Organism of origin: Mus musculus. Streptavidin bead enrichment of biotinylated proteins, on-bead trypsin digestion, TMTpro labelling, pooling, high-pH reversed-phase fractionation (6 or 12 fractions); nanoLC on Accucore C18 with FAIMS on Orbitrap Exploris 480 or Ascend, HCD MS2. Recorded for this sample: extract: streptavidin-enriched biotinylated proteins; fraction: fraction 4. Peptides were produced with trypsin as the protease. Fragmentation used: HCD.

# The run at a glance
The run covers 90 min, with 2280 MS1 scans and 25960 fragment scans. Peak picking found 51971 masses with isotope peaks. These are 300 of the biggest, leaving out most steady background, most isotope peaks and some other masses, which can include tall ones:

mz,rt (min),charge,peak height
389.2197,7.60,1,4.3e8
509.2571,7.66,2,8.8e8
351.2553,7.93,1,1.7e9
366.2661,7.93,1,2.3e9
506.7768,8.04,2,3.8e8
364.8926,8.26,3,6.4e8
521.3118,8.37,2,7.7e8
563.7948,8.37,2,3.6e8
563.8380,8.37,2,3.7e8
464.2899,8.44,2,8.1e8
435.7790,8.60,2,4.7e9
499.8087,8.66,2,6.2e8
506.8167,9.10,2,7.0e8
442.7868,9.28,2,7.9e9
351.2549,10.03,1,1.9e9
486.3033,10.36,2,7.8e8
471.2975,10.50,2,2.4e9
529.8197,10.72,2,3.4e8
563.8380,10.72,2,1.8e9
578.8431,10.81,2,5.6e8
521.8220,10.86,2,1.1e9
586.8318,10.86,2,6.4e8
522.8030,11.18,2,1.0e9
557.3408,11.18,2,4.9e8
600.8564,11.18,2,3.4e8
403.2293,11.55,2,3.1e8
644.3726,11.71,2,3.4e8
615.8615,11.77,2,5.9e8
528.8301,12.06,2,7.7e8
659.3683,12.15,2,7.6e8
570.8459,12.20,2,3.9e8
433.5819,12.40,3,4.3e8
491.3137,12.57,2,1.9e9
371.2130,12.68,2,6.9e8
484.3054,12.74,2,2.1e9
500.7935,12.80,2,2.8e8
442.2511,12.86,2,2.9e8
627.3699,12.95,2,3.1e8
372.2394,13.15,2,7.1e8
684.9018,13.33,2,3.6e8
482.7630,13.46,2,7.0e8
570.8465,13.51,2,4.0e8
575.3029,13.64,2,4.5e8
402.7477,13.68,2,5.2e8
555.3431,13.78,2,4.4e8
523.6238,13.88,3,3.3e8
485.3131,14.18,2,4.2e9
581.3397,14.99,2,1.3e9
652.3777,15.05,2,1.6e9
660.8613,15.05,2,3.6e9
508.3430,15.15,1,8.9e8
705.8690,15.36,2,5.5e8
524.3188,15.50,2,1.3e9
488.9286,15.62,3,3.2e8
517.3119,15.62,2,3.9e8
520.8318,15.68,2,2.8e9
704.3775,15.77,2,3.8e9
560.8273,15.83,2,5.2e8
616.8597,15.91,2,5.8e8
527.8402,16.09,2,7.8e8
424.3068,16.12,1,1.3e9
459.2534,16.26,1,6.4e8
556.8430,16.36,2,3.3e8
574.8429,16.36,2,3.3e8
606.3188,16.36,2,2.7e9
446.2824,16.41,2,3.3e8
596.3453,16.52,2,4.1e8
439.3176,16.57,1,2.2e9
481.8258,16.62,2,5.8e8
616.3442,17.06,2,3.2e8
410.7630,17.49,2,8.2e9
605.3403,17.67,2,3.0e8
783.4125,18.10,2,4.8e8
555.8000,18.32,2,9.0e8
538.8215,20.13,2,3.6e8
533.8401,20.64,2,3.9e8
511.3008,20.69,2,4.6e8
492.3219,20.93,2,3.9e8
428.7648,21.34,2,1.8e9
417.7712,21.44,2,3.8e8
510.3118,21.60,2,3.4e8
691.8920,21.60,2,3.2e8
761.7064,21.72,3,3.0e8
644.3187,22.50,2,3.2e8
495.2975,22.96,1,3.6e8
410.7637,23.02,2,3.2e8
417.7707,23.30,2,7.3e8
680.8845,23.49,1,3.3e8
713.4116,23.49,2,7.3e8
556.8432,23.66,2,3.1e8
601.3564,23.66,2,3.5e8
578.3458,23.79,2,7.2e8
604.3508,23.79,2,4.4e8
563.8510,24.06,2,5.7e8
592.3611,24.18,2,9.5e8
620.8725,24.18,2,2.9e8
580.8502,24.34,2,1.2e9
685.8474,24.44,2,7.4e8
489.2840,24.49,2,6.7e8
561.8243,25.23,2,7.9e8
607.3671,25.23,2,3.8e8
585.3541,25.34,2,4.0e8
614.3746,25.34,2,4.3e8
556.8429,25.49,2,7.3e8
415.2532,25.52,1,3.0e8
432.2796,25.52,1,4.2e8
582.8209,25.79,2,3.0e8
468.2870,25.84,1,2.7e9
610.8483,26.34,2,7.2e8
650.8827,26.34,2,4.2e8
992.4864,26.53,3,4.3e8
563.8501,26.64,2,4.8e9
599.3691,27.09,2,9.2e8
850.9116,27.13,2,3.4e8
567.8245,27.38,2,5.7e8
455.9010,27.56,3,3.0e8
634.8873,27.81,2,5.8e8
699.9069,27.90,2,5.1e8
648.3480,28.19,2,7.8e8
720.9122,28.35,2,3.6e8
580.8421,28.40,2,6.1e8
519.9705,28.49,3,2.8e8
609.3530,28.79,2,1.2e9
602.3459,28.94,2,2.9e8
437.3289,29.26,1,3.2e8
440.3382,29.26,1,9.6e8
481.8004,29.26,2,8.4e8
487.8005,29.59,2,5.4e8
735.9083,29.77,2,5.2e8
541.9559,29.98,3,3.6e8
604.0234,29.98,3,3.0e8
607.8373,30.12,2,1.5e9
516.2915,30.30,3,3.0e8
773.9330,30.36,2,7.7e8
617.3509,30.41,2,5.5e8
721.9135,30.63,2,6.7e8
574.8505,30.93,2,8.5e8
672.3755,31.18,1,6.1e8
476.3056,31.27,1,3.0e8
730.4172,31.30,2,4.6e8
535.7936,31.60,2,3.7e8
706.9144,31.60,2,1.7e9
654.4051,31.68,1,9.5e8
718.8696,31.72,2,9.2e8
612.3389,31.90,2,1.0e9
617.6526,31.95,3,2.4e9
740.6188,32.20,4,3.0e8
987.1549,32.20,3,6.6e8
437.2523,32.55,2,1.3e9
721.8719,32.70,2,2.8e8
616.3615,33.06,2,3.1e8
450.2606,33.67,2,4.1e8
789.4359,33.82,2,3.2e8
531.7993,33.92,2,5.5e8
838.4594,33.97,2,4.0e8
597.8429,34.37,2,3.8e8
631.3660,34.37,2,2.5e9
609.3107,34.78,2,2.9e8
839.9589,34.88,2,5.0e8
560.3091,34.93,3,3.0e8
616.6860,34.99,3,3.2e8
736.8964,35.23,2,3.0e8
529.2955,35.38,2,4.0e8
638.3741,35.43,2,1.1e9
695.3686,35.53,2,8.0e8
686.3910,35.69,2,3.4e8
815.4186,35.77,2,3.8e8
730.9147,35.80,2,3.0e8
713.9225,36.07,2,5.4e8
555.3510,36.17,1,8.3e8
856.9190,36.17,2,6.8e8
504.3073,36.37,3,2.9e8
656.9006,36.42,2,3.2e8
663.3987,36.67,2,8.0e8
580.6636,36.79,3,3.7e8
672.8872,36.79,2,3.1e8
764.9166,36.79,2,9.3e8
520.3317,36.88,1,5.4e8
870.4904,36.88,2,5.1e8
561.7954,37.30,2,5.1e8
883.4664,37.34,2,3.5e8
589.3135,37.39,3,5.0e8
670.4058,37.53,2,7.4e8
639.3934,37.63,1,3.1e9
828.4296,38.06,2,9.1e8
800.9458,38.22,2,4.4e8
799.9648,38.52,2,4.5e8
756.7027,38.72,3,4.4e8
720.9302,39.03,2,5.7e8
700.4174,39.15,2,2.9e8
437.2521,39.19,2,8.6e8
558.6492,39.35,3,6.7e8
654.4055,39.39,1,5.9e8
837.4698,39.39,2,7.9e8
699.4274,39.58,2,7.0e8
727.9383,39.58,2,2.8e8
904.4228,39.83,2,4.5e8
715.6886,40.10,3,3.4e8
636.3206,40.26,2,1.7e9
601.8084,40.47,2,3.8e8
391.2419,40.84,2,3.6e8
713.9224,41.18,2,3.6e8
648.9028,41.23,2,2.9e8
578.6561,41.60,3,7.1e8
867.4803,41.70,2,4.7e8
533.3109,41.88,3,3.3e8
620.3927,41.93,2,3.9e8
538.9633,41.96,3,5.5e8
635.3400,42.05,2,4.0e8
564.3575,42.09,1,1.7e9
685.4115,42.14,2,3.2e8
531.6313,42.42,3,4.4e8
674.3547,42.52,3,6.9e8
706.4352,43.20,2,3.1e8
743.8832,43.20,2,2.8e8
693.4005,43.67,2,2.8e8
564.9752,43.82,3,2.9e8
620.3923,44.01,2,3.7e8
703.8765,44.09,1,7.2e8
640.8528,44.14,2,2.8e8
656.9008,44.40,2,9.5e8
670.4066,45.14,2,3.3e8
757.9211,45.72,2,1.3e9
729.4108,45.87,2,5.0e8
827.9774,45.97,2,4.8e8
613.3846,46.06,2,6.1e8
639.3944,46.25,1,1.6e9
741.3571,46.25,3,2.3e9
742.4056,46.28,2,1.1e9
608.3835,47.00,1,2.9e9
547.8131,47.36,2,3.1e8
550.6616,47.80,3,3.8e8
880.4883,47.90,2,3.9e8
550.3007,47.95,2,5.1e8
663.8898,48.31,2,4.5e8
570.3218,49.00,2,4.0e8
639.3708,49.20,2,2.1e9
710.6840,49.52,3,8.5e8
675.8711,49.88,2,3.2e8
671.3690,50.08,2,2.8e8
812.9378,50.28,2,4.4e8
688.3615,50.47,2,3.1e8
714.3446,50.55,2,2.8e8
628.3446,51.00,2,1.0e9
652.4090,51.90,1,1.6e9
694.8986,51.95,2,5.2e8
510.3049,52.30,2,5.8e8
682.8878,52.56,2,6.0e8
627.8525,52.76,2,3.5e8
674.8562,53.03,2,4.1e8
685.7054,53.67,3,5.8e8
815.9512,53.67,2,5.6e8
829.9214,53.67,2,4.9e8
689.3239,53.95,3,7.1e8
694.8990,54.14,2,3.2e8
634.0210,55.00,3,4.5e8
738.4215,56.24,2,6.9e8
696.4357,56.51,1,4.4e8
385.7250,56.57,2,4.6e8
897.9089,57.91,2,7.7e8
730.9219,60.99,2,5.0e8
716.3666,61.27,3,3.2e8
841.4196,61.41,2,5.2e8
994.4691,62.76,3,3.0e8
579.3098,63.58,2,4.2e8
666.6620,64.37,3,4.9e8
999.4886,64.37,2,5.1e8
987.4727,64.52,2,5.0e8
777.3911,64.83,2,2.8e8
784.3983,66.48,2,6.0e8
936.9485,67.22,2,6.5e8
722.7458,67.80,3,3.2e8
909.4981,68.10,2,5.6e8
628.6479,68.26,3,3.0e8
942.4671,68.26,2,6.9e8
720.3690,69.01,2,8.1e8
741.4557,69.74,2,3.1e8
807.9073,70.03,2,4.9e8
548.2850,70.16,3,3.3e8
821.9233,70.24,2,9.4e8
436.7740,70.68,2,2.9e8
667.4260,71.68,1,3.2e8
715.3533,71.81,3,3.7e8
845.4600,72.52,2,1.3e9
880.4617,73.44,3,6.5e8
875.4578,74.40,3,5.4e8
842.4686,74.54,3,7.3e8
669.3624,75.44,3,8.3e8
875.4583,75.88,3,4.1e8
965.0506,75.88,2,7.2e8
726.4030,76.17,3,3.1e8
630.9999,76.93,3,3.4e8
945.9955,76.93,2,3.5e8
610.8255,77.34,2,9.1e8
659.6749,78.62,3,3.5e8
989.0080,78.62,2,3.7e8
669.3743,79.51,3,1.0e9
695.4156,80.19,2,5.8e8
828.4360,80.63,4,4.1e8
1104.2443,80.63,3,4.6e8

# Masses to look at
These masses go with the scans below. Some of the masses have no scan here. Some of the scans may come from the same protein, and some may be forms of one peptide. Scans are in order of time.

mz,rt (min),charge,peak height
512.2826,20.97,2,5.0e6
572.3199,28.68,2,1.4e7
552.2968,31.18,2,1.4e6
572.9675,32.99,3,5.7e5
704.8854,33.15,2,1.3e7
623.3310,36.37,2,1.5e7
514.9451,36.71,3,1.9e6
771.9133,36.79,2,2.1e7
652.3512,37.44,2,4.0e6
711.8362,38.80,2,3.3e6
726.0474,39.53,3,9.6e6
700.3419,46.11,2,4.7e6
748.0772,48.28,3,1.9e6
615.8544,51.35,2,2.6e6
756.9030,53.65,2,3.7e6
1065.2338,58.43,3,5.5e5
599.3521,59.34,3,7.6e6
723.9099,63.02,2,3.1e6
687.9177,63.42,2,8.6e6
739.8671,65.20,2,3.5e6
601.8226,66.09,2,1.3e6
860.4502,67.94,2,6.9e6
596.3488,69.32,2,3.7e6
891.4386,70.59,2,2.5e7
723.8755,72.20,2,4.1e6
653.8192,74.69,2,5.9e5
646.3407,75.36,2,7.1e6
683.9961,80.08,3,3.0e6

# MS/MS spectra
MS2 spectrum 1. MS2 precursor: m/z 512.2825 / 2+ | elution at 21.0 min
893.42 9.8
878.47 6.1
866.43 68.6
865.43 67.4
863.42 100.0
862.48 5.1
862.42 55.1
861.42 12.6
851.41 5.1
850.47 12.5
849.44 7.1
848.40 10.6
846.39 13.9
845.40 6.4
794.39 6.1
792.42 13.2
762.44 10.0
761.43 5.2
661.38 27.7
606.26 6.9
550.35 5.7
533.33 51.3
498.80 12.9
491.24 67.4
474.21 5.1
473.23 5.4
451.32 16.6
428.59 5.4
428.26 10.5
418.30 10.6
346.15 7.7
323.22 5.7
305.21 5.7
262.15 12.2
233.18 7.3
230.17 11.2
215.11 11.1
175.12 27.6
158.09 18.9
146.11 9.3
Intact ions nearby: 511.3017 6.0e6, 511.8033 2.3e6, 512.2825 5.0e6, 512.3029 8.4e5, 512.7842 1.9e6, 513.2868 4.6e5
Putative peptide: [+304.2071]-LDMGAGR (prob. 45%) or anything else (prob. 55%)
Protein: Anion exchange protein 4 (Slc4a9, A0A494BA31), if the peptide is right
Annotated peaks: 158.09 [y1-NH3], 175.12 [y1], 215.11 [y2-NH3], 305.21 [tag ion], 418.30 [b1], 474.21 [y5-NH3], 491.24 [y5], 533.33 [b2], 606.26 [y6], 792.42 [b5], 849.44 [b6]

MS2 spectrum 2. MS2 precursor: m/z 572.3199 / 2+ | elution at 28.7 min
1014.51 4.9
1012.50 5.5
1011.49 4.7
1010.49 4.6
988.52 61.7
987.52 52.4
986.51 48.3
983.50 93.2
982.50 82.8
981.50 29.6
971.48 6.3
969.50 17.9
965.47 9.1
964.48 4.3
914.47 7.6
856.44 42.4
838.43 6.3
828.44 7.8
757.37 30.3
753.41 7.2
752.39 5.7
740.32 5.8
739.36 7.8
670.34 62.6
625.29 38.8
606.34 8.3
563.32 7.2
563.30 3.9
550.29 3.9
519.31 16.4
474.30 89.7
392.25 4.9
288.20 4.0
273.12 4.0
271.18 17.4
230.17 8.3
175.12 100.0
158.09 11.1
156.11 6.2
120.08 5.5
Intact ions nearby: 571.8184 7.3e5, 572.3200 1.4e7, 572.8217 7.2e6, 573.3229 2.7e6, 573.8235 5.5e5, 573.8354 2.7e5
Putative peptide: [+304.2071]-SYDSVIR (prob. 98%)
Protein: Metabotropic glutamate receptor 3 (Grm3, Q9QYS2)
Annotated peaks: 158.09 [y1-NH3], 175.12 [y1], 271.18 [y2-NH3], 288.20 [y2], 392.25 [b1], 474.30 [y4], 670.34 [b3], 739.36 [b4-H2O], 752.39 [y6], 757.37 [b4], 828.44 [a5], 838.43 [b5-H2O], 856.44 [b5]

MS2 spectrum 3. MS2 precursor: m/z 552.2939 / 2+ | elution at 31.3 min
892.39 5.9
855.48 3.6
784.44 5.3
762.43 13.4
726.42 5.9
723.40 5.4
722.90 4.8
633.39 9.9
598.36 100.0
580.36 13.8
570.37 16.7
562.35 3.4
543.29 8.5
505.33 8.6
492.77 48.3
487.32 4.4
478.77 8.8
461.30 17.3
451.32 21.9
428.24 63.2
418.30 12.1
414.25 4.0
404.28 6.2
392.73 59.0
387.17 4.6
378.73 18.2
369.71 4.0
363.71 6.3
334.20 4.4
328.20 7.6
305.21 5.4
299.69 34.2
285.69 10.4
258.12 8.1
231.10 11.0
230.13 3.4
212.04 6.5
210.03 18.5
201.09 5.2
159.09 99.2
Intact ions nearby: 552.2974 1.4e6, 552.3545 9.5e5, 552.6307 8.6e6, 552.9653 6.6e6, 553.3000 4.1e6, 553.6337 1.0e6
Putative peptide: [+304.2071]-VGHWAET (prob. 95%)
Protein: Metabotropic glutamate receptor 3 (Grm3, Q9QYS2)
Annotated peaks: 159.09 [immonium W], 201.09 [int(AE)], 230.13 [int(WA-CO)], 231.10 [y2-H2O], 258.12 [int(WA)], 305.21 [tag ion], 387.17 [int(WAE)], 392.73 [b4²⁺], 404.28 [b1], 428.24 [b5²⁺], 461.30 [b2], 492.77 [b6²⁺], 543.29 [p-H2O²⁺], 570.37 [a3], 598.36 [b3], 784.44 [b4], 855.48 [b5]

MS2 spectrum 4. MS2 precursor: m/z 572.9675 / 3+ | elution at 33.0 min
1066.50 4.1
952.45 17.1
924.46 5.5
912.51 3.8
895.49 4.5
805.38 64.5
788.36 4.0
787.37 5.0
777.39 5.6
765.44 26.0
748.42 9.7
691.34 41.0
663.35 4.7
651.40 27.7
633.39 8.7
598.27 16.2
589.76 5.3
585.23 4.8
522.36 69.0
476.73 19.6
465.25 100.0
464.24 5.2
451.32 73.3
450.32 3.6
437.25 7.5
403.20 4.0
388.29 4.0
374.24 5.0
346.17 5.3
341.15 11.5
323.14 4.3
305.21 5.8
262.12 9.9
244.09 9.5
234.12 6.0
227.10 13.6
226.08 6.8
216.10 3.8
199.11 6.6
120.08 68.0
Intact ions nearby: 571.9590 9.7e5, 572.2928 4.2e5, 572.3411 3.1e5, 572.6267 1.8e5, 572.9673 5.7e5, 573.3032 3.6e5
Putative peptide: [+304.2071]-C[+57.0215]PENFNEAK[+304.2071] (prob. 99%)
Protein: Metabotropic glutamate receptor 3 (Grm3, Q9QYS2) (or a close relative)
Annotated peaks: 120.08 [immonium F], 199.11 [int(PE-CO)], 216.10 [int(EN-CO)], 226.08 [int(EN-H2O)], 227.10 [int(PE)], 234.12 [int(NF-CO)], 244.09 [int(EN)], 262.12 [int(NF)], 305.21 [tag ion], 323.14 [int(PEN-H2O)], 341.15 [int(PEN)], 437.25 [a1], 451.32 [y1], 465.25 [b1], 522.36 [y2], 633.39 [y3-H2O], 651.40 [y3], 663.35 [a3], 691.34 [b3], 748.42 [y4-NH3], 765.44 [y4], 777.39 [a4], 787.37 [b4-H2O], 788.36 [b4-NH3], 805.38 [b4], 895.49 [y5-NH3], 912.51 [y5], 924.46 [a5], 952.45 [b5], 1066.50 [b6]

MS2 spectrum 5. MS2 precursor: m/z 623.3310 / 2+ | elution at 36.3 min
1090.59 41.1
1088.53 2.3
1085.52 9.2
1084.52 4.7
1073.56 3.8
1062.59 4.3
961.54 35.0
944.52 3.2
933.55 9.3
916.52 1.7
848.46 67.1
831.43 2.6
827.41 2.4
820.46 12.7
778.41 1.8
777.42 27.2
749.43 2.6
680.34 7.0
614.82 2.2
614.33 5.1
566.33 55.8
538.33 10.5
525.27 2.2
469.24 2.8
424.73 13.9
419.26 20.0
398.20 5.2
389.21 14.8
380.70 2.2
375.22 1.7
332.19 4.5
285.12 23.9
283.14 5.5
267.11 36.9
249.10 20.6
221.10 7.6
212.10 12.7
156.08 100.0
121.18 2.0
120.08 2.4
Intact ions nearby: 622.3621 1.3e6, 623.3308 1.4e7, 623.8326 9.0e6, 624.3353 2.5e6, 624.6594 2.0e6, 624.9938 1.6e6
Putative peptide: [+304.2071]-NFPNAIEH (prob. 99%)
Protein: Ubiquitin-like modifier-activating enzyme 1 (Uba1, Q02053) (or a close relative)
Annotated peaks: 120.08 [immonium F], 156.08 [y1], 212.10 [int(PN)], 267.11 [y2-H2O], 283.14 [y5-H2O²⁺], 285.12 [y2], 398.20 [y3], 419.26 [b1], 469.24 [y4], 525.27 [int(PNAIE)], 538.33 [a2], 566.33 [b2], 614.33 [p-H2O²⁺], 614.82 [p-NH3²⁺], 680.34 [y6], 749.43 [a4], 777.42 [b4], 820.46 [a5], 827.41 [y7], 831.43 [b5-NH3], 848.46 [b5], 933.55 [a6], 944.52 [b6-NH3], 961.54 [b6], 1062.59 [a7], 1073.56 [b7-NH3], 1090.59 [b7]

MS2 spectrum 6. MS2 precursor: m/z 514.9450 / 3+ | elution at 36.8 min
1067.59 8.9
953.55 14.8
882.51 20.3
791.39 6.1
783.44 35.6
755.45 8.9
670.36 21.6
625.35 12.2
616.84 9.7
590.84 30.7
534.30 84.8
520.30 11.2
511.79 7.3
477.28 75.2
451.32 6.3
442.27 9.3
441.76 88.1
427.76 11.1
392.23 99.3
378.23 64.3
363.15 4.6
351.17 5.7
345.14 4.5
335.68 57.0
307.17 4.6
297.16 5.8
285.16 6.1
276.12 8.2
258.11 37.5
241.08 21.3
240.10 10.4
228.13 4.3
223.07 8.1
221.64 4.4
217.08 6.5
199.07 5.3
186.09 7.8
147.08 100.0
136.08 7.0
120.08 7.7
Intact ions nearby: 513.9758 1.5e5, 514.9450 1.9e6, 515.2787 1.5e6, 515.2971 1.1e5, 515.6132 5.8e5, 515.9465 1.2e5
Putative peptide: [+304.2071]-HGGGGIVANLSEQ (prob. 99%)
Protein: Protein phosphatase 1 regulatory subunit 7 (Ppp1r7, Q3UM45)
Annotated peaks: 147.08 [y1], 186.09 [int(AN)], 199.07 [int(SE-H2O)], 217.08 [int(SE)], 221.64 [b1²⁺], 228.13 [int(NL)], 258.11 [y2-H2O], 276.12 [y2], 285.16 [int(VAN)], 307.17 [b4²⁺], 335.68 [b5²⁺], 345.14 [y3-H2O], 363.15 [y3], 392.23 [b6²⁺], 441.76 [b7²⁺], 442.27 [b1], 477.28 [b8²⁺], 534.30 [b9²⁺], 590.84 [b10²⁺], 625.35 [b11-H2O²⁺], 670.36 [b5], 755.45 [a6], 783.44 [b6], 882.51 [b7], 953.55 [b8], 1067.59 [b9]

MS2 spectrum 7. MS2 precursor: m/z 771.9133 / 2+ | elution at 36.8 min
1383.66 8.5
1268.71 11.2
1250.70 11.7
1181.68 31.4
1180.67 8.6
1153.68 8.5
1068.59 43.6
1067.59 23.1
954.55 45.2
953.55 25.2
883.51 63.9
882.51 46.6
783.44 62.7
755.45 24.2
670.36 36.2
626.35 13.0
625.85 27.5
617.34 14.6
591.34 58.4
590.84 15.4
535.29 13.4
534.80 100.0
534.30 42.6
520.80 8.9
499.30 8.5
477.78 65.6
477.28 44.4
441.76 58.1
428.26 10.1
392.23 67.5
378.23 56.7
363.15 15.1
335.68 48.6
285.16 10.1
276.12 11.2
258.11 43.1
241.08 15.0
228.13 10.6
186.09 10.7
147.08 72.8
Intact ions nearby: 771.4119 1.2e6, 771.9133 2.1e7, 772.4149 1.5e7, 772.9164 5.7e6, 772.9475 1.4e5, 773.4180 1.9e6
Same neutral mass as scan 6, in a different charge state and at about the same time. Shared peaks include that scan's b8, b8²⁺, b9, b9²⁺, b10²⁺, y1, y2 and y3.
Putative peptide: [+304.2071]-HGGGGIVANLSEQ (prob. 99%)
Protein: Protein phosphatase 1 regulatory subunit 7 (Ppp1r7, Q3UM45)
Annotated peaks: 147.08 [y1], 186.09 [int(AN)], 228.13 [int(NL)], 258.11 [y2-H2O], 276.12 [y2], 285.16 [int(VAN)], 363.15 [y3], 392.23 [b6²⁺], 441.76 [b7²⁺], 477.28 [b8²⁺], 499.30 [b2], 534.30 [b9²⁺], 590.84 [b10²⁺], 670.36 [b5], 755.45 [a6], 783.44 [b6], 882.51 [b7], 953.55 [b8], 1067.59 [b9], 1180.67 [b10]

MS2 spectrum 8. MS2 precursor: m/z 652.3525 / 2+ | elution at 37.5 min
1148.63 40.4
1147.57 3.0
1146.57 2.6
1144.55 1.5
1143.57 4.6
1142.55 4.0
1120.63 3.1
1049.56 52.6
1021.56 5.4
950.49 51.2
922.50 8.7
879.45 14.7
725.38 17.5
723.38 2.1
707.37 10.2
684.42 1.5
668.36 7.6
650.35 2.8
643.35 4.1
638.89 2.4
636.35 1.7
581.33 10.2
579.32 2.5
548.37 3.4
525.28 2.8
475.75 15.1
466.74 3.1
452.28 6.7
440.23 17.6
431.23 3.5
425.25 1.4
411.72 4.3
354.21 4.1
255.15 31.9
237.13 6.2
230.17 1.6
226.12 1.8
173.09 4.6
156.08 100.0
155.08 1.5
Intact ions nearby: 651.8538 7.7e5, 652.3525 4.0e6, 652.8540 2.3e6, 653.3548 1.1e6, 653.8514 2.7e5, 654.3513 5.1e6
Putative peptide: [+304.2071]-FESGPGAVVH (prob. 99%)
Protein: Bridge-like lipid transfer protein family member 3B (Bltp3b, A2RSJ4)
Annotated peaks: 155.08 [int(GP)], 156.08 [y1], 226.12 [int(PGA)], 237.13 [y2-H2O], 255.15 [y2], 354.21 [y3], 425.25 [y4], 452.28 [b1], 579.32 [y6], 581.33 [b2], 636.35 [y7], 643.35 [p-H2O²⁺], 650.35 [b3-H2O], 668.36 [b3], 707.37 [b4-H2O], 723.38 [y8], 725.38 [b4], 879.45 [b6], 922.50 [a7], 950.49 [b7], 1021.56 [a8], 1049.56 [b8], 1120.63 [a9], 1148.63 [b9]

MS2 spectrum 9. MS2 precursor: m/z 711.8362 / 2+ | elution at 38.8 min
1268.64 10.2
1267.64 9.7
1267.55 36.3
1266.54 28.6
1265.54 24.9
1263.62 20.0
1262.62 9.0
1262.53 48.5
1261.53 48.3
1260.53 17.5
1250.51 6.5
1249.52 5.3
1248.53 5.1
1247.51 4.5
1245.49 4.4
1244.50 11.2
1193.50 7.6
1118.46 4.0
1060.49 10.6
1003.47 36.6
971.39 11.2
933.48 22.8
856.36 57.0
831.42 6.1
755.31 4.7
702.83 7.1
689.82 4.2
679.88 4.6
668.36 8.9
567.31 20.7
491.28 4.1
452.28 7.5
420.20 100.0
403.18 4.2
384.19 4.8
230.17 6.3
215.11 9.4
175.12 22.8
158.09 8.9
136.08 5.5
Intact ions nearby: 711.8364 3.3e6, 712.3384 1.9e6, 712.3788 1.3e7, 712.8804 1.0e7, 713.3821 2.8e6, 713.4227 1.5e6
Putative peptide: [+304.2071]-FDTYGDGMGR (prob. 99%)
Protein: Metabotropic glutamate receptor 3 (Grm3, Q9QYS2)
Annotated peaks: 136.08 [immonium Y], 158.09 [y1-NH3], 175.12 [y1], 215.11 [y2-NH3], 403.18 [y4-NH3], 420.20 [y4], 452.28 [b1], 567.31 [b2], 668.36 [b3], 702.83 [p-H2O²⁺], 755.31 [y7], 831.42 [b4], 856.36 [y8], 971.39 [y9], 1003.47 [b6], 1060.49 [b7]

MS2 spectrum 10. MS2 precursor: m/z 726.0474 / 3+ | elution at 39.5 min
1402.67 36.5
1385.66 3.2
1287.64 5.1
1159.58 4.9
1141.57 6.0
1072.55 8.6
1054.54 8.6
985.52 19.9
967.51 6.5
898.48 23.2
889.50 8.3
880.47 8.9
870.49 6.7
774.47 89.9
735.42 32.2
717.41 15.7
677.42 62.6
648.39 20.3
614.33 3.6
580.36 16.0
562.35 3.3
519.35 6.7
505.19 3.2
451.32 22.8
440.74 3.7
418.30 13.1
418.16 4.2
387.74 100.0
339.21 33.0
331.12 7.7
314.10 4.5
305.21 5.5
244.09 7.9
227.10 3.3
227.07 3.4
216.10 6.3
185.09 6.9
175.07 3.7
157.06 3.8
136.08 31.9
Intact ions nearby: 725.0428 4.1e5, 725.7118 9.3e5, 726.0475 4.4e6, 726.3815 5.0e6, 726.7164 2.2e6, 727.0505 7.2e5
Putative peptide: [+304.2071]-LTESYSSSQDPPEK[+304.2071] (prob. 99%)
Protein: Ubiquitin-like modifier-activating enzyme 1 (Uba1, Q02053) (or a close relative)
Annotated peaks: 136.08 [immonium Y], 157.06 [int(SS-H2O)], 175.07 [int(SS)], 216.10 [int(SQ)], 227.10 [int(PE)], 244.09 [int(QD)], 305.21 [tag ion], 331.12 [int(SQD)], 339.21 [y3²⁺], 387.74 [y4²⁺], 418.16 [int(SSQD)], 418.30 [b1], 451.32 [y1], 519.35 [b2], 562.35 [y2-H2O], 580.36 [y2], 648.39 [b3], 677.42 [y3], 717.41 [b4-H2O], 735.42 [b4], 774.47 [y4], 870.49 [a5], 880.47 [b5-H2O], 889.50 [y5], 898.48 [b5], 967.51 [b6-H2O], 985.52 [b6], 1054.54 [b7-H2O], 1072.55 [b7], 1141.57 [b8-H2O], 1159.58 [b8], 1287.64 [b9], 1402.67 [b10]

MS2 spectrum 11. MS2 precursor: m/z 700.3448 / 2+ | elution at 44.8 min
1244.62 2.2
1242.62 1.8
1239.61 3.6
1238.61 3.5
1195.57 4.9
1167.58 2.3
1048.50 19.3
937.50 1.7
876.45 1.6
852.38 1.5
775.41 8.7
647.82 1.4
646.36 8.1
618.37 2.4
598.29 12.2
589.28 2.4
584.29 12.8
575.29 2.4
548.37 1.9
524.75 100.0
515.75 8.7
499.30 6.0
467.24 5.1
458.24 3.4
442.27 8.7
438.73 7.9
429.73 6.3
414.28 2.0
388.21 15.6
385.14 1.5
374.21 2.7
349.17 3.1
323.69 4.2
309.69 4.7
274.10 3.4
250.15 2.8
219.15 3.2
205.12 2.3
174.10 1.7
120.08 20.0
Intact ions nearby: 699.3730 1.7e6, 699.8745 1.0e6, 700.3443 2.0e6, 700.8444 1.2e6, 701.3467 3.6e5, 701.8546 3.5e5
Putative peptide: [+304.2071]-HGFETGDFVS (prob. 99%)
Protein: Ubiquitin-like modifier-activating enzyme 1 (Uba1, Q02053)
Annotated peaks: 120.08 [immonium F], 205.12 [y2], 274.10 [int(TGD)], 414.28 [a1], 429.73 [b5-H2O²⁺], 438.73 [b5²⁺], 442.27 [b1], 458.24 [b6-H2O²⁺], 467.24 [b6²⁺], 499.30 [b2], 515.75 [b7-H2O²⁺], 524.75 [b7²⁺], 589.28 [b8-H2O²⁺], 598.29 [b8²⁺], 618.37 [a3], 646.36 [b3], 647.82 [b9²⁺], 775.41 [b4], 876.45 [b5], 1048.50 [b7], 1167.58 [a8], 1195.57 [b8]

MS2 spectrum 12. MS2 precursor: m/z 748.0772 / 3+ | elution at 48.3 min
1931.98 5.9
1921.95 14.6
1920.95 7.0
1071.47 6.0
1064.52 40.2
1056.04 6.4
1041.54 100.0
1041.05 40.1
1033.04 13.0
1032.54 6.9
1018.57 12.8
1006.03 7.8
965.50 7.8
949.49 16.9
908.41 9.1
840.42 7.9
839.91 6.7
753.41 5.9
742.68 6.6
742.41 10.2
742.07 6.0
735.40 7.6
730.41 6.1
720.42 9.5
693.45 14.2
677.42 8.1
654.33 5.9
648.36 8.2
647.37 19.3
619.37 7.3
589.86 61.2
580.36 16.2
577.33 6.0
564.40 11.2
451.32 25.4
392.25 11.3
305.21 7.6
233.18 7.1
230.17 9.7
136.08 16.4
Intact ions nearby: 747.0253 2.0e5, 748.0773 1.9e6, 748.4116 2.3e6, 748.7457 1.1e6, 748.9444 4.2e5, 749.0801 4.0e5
Putative peptide: [+304.2071]-SANASVDDSRLEELK[+304.2071] (prob. 99%)
Protein: Ubiquitin-like modifier-activating enzyme 1 (Uba1, Q02053)
Annotated peaks: 305.21 [tag ion], 392.25 [b1], 451.32 [y1], 564.40 [y2], 577.33 [b3], 589.86 [y7²⁺], 647.37 [y8²⁺], 648.36 [b4], 654.33 [b10²⁺], 693.45 [y3], 735.40 [b5], 742.07 [p-H2O³⁺], 742.41 [p-NH3³⁺], 839.91 [b13²⁺], 840.42 [b13²⁺+i], 949.49 [b7], 1064.52 [b8]

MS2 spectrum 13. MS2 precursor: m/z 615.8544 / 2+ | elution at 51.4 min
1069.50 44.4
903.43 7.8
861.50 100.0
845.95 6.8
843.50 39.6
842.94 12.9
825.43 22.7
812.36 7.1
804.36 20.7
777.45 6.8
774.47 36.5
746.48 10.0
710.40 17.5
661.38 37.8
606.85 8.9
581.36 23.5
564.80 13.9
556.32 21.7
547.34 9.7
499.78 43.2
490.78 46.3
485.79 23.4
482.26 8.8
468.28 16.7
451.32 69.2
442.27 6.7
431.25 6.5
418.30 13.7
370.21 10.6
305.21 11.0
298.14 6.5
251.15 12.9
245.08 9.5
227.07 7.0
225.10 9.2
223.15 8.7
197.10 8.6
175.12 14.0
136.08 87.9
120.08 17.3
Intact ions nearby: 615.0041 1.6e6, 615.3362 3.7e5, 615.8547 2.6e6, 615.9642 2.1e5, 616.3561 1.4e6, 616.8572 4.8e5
Putative peptide: [+304.2071]-IENISHLT (prob. 99%)
Protein: Protein phosphatase 1 regulatory subunit 7 (Ppp1r7, Q3UM45)
Annotated peaks: 197.10 [int(SH-CO)], 223.15 [int(HL-CO)], 225.10 [int(SH)], 251.15 [int(HL)], 305.21 [tag ion], 370.21 [y3], 418.30 [b1], 490.78 [b6-H2O²⁺], 499.78 [b6²⁺], 547.34 [b2], 556.32 [b7²⁺], 606.85 [p-H2O²⁺], 661.38 [b3], 746.48 [a4], 774.47 [b4], 843.50 [b5-H2O], 861.50 [b5]

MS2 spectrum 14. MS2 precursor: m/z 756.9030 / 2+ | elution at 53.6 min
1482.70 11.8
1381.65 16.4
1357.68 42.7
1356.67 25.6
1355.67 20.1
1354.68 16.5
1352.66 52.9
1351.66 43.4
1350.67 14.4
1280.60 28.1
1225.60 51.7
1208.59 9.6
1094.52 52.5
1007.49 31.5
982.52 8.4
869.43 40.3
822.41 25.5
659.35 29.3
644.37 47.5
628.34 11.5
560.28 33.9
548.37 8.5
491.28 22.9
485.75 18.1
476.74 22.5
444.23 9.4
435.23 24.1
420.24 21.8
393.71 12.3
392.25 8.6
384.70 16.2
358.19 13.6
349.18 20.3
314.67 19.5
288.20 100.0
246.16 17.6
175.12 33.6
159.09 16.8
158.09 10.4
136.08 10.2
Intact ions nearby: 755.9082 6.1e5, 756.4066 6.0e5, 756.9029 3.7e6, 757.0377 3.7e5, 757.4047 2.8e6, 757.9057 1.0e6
Putative peptide: [+304.2071]-STFNDLQDLR (prob. 99%)
Protein: Ras-related protein Rap-1A (Rap1a, P62835) (or a close relative)
Annotated peaks: 158.09 [y1-NH3], 175.12 [y1], 288.20 [y2], 392.25 [b1], 644.37 [y5], 869.43 [b5], 982.52 [b6], 1225.60 [b8]

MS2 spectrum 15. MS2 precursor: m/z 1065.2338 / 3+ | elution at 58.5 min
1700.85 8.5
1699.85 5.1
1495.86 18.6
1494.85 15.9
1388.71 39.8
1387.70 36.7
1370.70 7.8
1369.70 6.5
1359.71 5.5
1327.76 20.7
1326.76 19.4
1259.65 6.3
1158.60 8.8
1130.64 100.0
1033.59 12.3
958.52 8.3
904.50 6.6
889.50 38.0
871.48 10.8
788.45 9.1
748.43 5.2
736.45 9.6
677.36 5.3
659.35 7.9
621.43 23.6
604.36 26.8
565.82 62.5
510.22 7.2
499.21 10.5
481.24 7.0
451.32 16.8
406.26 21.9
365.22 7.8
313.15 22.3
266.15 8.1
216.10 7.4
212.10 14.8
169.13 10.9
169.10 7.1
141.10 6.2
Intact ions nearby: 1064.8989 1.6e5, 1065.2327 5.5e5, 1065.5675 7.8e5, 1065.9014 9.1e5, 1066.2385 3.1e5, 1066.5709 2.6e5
Putative peptide: [+304.2071]-TPTPSTPGDTQPNTPAPVPPAEDGIK[+304.2071] (prob. 99%)
Protein: Chromodomain-helicase-DNA-binding protein 4 (Chd4, Q6PDQ2)
Annotated peaks: 141.10 [int(PA-CO)], 169.10 [int(PA)], 212.10 [int(PN)], 216.10 [int(NT)], 266.15 [int(PAP)], 313.15 [int(PNT)], 365.22 [int(PAPV)], 406.26 [b1], 451.32 [y1], 481.24 [int(PNTPA)], 499.21 [int(PGDTQ)], 510.22 [int(PPAED)], 565.82 [y8²⁺], 604.36 [b3], 621.43 [y3], 736.45 [y4], 788.45 [b5], 871.48 [b6-H2O], 889.50 [b6], 1033.59 [y7], 1130.64 [y8], 1158.60 [b9], 1259.65 [b10], 1326.76 [y10], 1327.76 [y10+i], 1359.71 [a11], 1369.70 [b11-H2O], 1370.70 [b11-H2O+i], 1387.70 [b11], 1388.71 [b11+i], 1494.85 [y12], 1495.86 [y12+i], 1699.85 [b14], 1700.85 [b14+i]

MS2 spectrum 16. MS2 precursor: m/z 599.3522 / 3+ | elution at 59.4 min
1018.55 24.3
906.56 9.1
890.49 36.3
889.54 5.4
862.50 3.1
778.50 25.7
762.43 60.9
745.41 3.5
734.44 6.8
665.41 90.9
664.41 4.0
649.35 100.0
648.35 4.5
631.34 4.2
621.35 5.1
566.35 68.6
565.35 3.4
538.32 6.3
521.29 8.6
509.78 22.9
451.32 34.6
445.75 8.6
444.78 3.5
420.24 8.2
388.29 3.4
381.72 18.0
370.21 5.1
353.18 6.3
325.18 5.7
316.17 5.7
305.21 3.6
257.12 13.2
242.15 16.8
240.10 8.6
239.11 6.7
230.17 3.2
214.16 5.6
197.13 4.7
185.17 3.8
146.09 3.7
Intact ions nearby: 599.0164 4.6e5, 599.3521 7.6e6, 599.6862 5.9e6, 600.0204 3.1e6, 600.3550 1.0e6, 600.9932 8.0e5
Putative peptide: [+304.2071]-DTQLQQIVDK[+304.2071] (prob. 99%)
Protein: Calcineurin subunit B type 1 (Ppp3r1, Q63810)
Annotated peaks: 214.16 [int(QL-CO)], 242.15 [int(QL)], 257.12 [int(QQ)], 305.21 [tag ion], 370.21 [int(QLQ)], 420.24 [b1], 444.78 [y5-H2O²⁺], 451.32 [y1], 521.29 [b2], 565.35 [y7-H2O²⁺], 566.35 [y2], 621.35 [a3], 631.34 [b3-H2O], 649.35 [b3], 665.41 [y3], 734.44 [a4], 745.41 [b4-NH3], 762.43 [b4], 778.50 [y4], 862.50 [a5], 889.54 [y5-NH3], 890.49 [b5], 906.56 [y5], 1018.55 [b6]

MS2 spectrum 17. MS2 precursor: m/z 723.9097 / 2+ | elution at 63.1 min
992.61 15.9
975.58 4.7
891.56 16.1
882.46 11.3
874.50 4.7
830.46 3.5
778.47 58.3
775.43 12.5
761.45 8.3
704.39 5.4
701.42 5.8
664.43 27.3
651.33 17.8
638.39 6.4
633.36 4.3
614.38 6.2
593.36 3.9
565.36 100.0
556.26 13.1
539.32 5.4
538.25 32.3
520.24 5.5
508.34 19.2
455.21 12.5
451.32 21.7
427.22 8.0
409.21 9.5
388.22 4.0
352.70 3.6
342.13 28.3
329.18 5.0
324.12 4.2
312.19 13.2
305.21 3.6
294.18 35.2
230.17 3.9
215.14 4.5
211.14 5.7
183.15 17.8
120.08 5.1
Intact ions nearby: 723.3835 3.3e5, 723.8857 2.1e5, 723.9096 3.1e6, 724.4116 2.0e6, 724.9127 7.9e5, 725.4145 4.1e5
Putative peptide: [+42.0106]-SDPITLNVGGK[+304.2071] (prob. 99%)
Protein: BTB/POZ domain-containing protein KCTD21 (Kctd21, Q3URF8)
Annotated peaks: 183.15 [int(PI-CO)], 211.14 [int(PI)], 215.14 [int(IT)], 294.18 [int(PIT-H2O)], 305.21 [tag ion], 312.19 [int(PIT)], 324.12 [b3-H2O], 329.18 [int(TLN)], 342.13 [b3], 427.22 [a4], 451.32 [y1], 455.21 [b4], 508.34 [y2], 538.25 [b5-H2O], 539.32 [int(PITLN)], 556.26 [b5], 565.36 [y3], 593.36 [y9-NH3²⁺], 638.39 [int(PITLNV)], 651.33 [b6-H2O], 664.43 [y4], 761.45 [y5-NH3], 778.47 [y5], 882.46 [b8], 891.56 [y6], 975.58 [y7-NH3], 992.61 [y7]

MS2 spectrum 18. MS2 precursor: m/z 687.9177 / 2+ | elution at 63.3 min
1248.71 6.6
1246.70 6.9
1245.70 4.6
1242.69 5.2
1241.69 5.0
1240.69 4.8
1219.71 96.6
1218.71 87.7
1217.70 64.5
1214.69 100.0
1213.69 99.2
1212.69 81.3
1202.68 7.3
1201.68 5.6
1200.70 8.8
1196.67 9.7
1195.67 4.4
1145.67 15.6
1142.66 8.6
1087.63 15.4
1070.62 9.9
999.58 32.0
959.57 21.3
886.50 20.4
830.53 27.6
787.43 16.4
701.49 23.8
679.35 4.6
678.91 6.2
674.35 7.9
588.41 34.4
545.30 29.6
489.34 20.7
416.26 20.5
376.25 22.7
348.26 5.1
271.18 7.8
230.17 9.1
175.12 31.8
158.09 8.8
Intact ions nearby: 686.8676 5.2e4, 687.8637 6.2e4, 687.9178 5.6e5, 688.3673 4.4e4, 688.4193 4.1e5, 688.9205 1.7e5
Putative peptide: [+304.2071]-ALVIEEQLR (prob. 99%)
Protein: Chromodomain-helicase-DNA-binding protein 4 (Chd4, Q6PDQ2) (or a close relative)
Annotated peaks: 158.09 [y1-NH3], 175.12 [y1], 271.18 [y2-NH3], 348.26 [a1], 376.25 [b1], 416.26 [y3], 489.34 [b2], 545.30 [y4], 588.41 [b3], 674.35 [y5], 678.91 [p-H2O²⁺], 701.49 [b4], 787.43 [y6], 830.53 [b5], 886.50 [y7], 959.57 [b6], 999.58 [y8], 1087.63 [b7]

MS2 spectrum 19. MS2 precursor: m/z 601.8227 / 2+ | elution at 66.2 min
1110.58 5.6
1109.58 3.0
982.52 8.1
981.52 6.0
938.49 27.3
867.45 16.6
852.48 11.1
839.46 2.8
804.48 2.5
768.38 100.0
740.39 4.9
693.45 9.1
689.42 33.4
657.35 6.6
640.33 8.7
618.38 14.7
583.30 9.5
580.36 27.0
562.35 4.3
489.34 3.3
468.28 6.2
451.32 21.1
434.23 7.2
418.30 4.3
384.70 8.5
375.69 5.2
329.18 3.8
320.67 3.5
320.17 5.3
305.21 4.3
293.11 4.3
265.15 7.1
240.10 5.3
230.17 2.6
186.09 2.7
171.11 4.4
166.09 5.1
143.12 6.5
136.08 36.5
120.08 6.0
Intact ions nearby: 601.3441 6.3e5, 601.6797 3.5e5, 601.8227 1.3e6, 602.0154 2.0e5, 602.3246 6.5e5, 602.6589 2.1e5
Putative peptide: [+304.2071]-YDGQVAVF (prob. 99%)
Protein: Ubiquitin-like modifier-activating enzyme 1 (Uba1, Q02053) (or a close relative)
Annotated peaks: 120.08 [immonium F], 136.08 [immonium Y], 143.12 [int(VA-CO)], 166.09 [y1], 171.11 [int(VA)], 186.09 [int(GQ)], 265.15 [y2], 305.21 [tag ion], 468.28 [b1], 583.30 [b2], 640.33 [b3], 740.39 [a4], 768.38 [b4], 839.46 [a5], 867.45 [b5], 938.49 [b6]

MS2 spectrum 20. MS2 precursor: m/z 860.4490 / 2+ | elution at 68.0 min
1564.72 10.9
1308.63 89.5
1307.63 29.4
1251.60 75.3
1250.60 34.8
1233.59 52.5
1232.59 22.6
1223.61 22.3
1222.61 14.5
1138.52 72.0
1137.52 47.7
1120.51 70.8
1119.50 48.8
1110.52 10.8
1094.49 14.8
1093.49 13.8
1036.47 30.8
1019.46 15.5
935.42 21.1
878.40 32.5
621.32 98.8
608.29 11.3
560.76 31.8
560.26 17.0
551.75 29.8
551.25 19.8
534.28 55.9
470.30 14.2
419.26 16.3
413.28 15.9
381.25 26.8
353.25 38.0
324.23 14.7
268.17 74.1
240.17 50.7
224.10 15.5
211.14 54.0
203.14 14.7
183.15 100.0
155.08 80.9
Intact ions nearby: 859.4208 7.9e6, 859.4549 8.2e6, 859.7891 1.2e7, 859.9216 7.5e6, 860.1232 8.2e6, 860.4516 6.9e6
Putative peptide: [+304.2071]-NDSPC[+57.0215]GTTIGPILA (prob. 99%)
Protein: Aspartyl aminopeptidase (Dnpep, Q9Z2W0)
Annotated peaks: 155.08 [int(GP)], 183.15 [int(PI-CO)], 203.14 [y2], 211.14 [int(PI)], 268.17 [int(IGP)], 324.23 [int(PIL)], 381.25 [int(IGPI)], 413.28 [y4], 419.26 [b1], 470.30 [y5], 534.28 [b2], 621.32 [b3], 878.40 [b5], 935.42 [b6], 1036.47 [b7], 1119.50 [b8-H2O], 1137.52 [b8], 1222.61 [a9], 1232.59 [b9-H2O], 1250.60 [b9], 1307.63 [b10]

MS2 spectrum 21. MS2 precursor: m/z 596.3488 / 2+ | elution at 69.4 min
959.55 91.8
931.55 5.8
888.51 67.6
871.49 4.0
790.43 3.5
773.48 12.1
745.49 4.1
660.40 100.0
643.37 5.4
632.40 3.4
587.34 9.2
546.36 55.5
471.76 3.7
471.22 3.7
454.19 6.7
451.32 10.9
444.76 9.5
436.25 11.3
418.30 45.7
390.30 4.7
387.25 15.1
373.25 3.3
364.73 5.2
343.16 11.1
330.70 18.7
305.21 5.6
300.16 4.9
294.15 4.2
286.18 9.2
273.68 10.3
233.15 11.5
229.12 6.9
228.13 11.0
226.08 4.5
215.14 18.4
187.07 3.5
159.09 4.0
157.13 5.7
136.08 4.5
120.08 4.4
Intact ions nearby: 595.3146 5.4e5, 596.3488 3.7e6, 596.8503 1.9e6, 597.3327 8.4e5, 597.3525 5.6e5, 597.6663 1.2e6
Putative peptide: [+304.2071]-LQNLDALT (prob. 99%)
Protein: Protein phosphatase 1 regulatory subunit 7 (Ppp1r7, Q3UM45)
Annotated peaks: 187.07 [int(DA)], 215.14 [y2-H2O], 228.13 [int(NL)], 229.12 [int(LD)], 233.15 [y2], 286.18 [y3-H2O], 300.16 [int(LDA)], 305.21 [tag ion], 343.16 [int(NLD)], 390.30 [a1], 418.30 [b1], 471.22 [int(QNLD)], 546.36 [b2], 587.34 [p-H2O²⁺], 632.40 [a3], 643.37 [b3-NH3], 660.40 [b3], 745.49 [a4], 773.48 [b4], 871.49 [b5-NH3], 888.51 [b5], 931.55 [a6], 959.55 [b6]

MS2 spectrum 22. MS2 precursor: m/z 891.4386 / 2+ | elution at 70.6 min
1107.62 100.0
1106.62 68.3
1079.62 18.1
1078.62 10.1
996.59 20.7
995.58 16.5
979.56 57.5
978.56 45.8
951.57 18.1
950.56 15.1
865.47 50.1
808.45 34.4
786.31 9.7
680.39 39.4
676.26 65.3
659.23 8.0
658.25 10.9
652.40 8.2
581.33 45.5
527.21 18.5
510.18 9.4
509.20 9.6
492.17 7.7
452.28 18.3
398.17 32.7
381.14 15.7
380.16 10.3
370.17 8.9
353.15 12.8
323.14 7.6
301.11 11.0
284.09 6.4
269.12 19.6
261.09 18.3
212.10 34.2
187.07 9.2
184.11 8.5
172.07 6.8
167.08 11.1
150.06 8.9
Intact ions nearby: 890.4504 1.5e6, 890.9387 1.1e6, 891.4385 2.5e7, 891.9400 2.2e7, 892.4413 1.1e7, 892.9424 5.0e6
Putative peptide: [+304.2071]-FEVQGLQPNGEEM (prob. 99%)
Protein: Ubiquitin-like modifier-activating enzyme 1 (Uba1, Q02053)
Annotated peaks: 150.06 [y1], 172.07 [int(NG)], 184.11 [int(PN-CO)], 187.07 [int(GE)], 212.10 [int(PN)], 261.09 [y2-H2O], 269.12 [int(PNG)], 301.11 [int(NGE)], 398.17 [int(PNGE)], 452.28 [b1], 527.21 [int(PNGEE)], 581.33 [b2], 652.40 [a3], 658.25 [y6-H2O], 659.23 [y6-NH3], 676.26 [y6], 680.39 [b3], 786.31 [y7-H2O], 808.45 [b4], 865.47 [b5], 950.56 [a6], 951.57 [a6+i], 978.56 [b6], 1078.62 [a7], 1106.62 [b7]

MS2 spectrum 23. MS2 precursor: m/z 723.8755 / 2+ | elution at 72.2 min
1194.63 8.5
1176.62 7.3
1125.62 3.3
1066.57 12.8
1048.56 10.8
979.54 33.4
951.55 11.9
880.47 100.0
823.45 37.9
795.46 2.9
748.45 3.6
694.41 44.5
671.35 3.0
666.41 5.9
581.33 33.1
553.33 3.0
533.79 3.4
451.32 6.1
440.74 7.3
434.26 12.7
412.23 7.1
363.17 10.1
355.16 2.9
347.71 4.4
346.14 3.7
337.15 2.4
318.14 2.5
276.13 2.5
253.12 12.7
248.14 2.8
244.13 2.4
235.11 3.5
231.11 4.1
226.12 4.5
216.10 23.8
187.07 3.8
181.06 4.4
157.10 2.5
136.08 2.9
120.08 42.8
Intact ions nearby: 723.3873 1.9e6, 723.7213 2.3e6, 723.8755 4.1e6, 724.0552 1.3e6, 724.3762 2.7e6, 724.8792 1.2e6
Putative peptide: [+304.2071]-EFIEGVSQFS (prob. 99%)
Protein: Calcineurin subunit B type 1 (Ppp3r1, Q63810)
Annotated peaks: 120.08 [immonium F], 157.10 [int(GV)], 187.07 [int(EG)], 216.10 [int(SQ)], 226.12 [int(GVS-H2O)], 235.11 [y2-H2O], 244.13 [int(GVS)], 248.14 [int(QF-CO)], 253.12 [y2], 276.13 [int(QF)], 363.17 [y3-H2O], 434.26 [b1], 553.33 [a2], 581.33 [b2], 666.41 [a3], 694.41 [b3], 795.46 [a4], 823.45 [b4], 880.47 [b5], 951.55 [a6], 979.54 [b6], 1048.56 [b7-H2O], 1066.57 [b7], 1176.62 [b8-H2O], 1194.63 [b8]

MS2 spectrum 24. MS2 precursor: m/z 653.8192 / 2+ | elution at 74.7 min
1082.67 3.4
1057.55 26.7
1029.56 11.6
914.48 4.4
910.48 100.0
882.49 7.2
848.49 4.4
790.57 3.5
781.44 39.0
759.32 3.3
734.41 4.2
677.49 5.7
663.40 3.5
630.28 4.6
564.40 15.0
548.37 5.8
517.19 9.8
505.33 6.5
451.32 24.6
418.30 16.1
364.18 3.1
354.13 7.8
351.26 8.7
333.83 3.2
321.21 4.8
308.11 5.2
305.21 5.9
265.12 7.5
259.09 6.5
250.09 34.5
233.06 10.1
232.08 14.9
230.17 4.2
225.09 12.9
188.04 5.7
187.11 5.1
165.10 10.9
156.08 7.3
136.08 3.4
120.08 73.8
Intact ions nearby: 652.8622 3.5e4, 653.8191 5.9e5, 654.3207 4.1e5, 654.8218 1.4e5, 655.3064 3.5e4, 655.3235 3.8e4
Putative peptide: [+304.2071]-ISFEEFC[+57.0215]A (prob. 98%)
Protein: Calcineurin subunit B type 1 (Ppp3r1, Q63810)
Annotated peaks: 120.08 [immonium F], 232.08 [y2-H2O], 250.09 [y2], 259.09 [int(EE)], 305.21 [tag ion], 308.11 [int(FC[+57.0215])], 418.30 [b1], 505.33 [b2], 781.44 [b4], 882.49 [a5], 910.48 [b5], 1029.56 [a6], 1057.55 [b6]

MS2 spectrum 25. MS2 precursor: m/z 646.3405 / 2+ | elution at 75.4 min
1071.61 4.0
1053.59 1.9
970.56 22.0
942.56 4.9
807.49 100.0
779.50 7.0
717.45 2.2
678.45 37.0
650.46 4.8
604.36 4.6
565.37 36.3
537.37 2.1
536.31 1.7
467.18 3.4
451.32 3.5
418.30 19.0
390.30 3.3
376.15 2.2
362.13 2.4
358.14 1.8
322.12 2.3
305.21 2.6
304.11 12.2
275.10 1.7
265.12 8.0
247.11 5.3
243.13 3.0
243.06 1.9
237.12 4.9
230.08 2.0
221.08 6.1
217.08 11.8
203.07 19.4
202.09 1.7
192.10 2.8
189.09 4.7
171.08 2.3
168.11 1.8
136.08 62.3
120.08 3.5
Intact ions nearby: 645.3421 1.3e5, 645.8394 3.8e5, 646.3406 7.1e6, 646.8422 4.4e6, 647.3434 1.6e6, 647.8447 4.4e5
Putative peptide: [+304.2071]-LFLEYTDS (prob. 99%)
Protein: Glutathione S-transferase Mu 7 (Gstm7, Q80W21)
Annotated peaks: 120.08 [immonium F], 136.08 [immonium Y], 189.09 [int(TD-CO)], 203.07 [y2-H2O], 217.08 [int(TD)], 221.08 [y2], 237.12 [int(YT-CO)], 243.13 [int(LE)], 247.11 [int(YT-H2O)], 265.12 [int(YT)], 304.11 [y3-H2O], 305.21 [tag ion], 322.12 [y3], 390.30 [a1], 418.30 [b1], 467.18 [y4-H2O], 537.37 [a2], 565.37 [b2], 650.46 [a3], 678.45 [b3], 779.50 [a4], 807.49 [b4], 942.56 [a5], 970.56 [b5], 1053.59 [b6-H2O], 1071.61 [b6]

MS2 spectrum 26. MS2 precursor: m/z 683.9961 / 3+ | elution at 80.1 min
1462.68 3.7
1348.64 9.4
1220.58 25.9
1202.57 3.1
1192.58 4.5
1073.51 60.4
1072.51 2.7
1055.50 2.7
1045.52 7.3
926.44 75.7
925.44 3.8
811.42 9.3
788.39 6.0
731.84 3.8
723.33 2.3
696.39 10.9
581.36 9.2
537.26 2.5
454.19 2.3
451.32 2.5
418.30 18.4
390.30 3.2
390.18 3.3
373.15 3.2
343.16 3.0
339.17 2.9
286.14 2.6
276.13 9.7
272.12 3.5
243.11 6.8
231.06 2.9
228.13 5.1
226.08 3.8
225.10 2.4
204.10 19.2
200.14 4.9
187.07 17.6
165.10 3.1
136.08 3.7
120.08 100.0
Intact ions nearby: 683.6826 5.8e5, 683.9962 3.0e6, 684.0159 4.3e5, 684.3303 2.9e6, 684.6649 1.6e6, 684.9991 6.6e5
Putative peptide: [+304.2071]-IYDDDFFQNLDGVAN (prob. 99%)
Protein: Ubiquitin-like modifier-activating enzyme 1 (Uba1, Q02053)
Annotated peaks: 120.08 [immonium F], 136.08 [immonium Y], 187.07 [y2-NH3], 200.14 [int(NL-CO)], 204.10 [y2], 228.13 [int(NL)], 231.06 [int(DD)], 243.11 [int(QN)], 272.12 [int(DGV)], 276.13 [int(FQ)], 286.14 [y3-NH3], 343.16 [y4-NH3], 390.18 [int(FQN)], 390.30 [a1], 418.30 [b1], 581.36 [b2], 696.39 [b3], 811.42 [b4], 926.44 [b5], 1045.52 [a6], 1055.50 [b6-H2O], 1073.51 [b6], 1192.58 [a7], 1202.57 [b7-H2O], 1220.58 [b7], 1348.64 [b8], 1462.68 [b9]

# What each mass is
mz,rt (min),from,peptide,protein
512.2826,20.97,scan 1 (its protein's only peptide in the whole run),[+304.2071]-LDMGAGR (only a guess),"Slc4a9, if the peptide is right (rests on one peptide)"
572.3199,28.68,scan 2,[+304.2071]-SYDSVIR,Grm3
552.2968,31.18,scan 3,[+304.2071]-VGHWAET,Grm3
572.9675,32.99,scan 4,[+304.2071]-C[+57.0215]PENFNEAK[+304.2071],Grm3 (or a close relative)
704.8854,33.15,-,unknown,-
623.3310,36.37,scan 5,[+304.2071]-NFPNAIEH,Uba1 (or a close relative)
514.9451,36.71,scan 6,[+304.2071]-HGGGGIVANLSEQ,Ppp1r7
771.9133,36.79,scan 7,[+304.2071]-HGGGGIVANLSEQ,Ppp1r7
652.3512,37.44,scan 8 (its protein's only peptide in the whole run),[+304.2071]-FESGPGAVVH,Bltp3b (rests on one peptide)
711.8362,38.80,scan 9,[+304.2071]-FDTYGDGMGR,Grm3
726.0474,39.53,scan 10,[+304.2071]-LTESYSSSQDPPEK[+304.2071],Uba1 (or a close relative)
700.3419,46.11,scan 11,[+304.2071]-HGFETGDFVS,Uba1
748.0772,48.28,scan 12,[+304.2071]-SANASVDDSRLEELK[+304.2071],Uba1
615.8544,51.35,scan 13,[+304.2071]-IENISHLT,Ppp1r7
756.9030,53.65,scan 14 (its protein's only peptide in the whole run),[+304.2071]-STFNDLQDLR,Rap1a (or a close relative) (rests on one peptide)
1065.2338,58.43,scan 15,[+304.2071]-TPTPSTPGDTQPNTPAPVPPAEDGIK[+304.2071],Chd4
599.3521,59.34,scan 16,[+304.2071]-DTQLQQIVDK[+304.2071],Ppp3r1
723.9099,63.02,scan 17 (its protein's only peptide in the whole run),[+42.0106]-SDPITLNVGGK[+304.2071],Kctd21 (rests on one peptide)
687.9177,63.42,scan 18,[+304.2071]-ALVIEEQLR,Chd4 (or a close relative)
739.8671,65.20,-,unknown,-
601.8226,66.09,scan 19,[+304.2071]-YDGQVAVF,Uba1 (or a close relative)
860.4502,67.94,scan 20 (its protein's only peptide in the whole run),[+304.2071]-NDSPC[+57.0215]GTTIGPILA,Dnpep (rests on one peptide)
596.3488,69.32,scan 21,[+304.2071]-LQNLDALT,Ppp1r7
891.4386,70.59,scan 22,[+304.2071]-FEVQGLQPNGEEM,Uba1
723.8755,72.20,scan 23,[+304.2071]-EFIEGVSQFS,Ppp3r1
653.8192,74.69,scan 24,[+304.2071]-ISFEEFC[+57.0215]A,Ppp3r1
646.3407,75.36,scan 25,[+304.2071]-LFLEYTDS,Gstm7
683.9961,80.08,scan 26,[+304.2071]-IYDDDFFQNLDGVAN,Uba1

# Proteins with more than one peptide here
- Scans 2, 3, 4 and 9: 4 peptides of Metabotropic glutamate receptor 3 (Grm3, Q9QYS2). These scans cover residues 255-261, 456-465, 483-489 and 761-769 of its 879 residues. 1 of the peptides could also come from a close relative.
- Scans 5, 10, 11, 12, 19, 22 and 26: 7 peptides of Ubiquitin-like modifier-activating enzyme 1 (Uba1, Q02053). These scans cover residues 240-249, 451-458, 559-573, 614-627, 636-643, 816-830 and 958-970 of its 1058 residues. 3 of the peptides could also come from a close relative.
- Scans 6, 7, 13 and 21: 3 peptides of Protein phosphatase 1 regulatory subunit 7 (Ppp1r7, Q3UM45). These scans cover residues 35-47, 224-231 and 290-297 of its 361 residues.
- Scans 15 and 18: 2 peptides of Chromodomain-helicase-DNA-binding protein 4 (Chd4, Q6PDQ2). These scans cover residues 1533-1558 and 1795-1803 of its 1915 residues. 1 of the peptides could also come from a close relative.
- Scans 16, 23 and 24: 3 peptides of Calcineurin subunit B type 1 (Ppp3r1, Q63810). These scans cover residues 74-83, 126-135 and 148-155 of its 170 residues.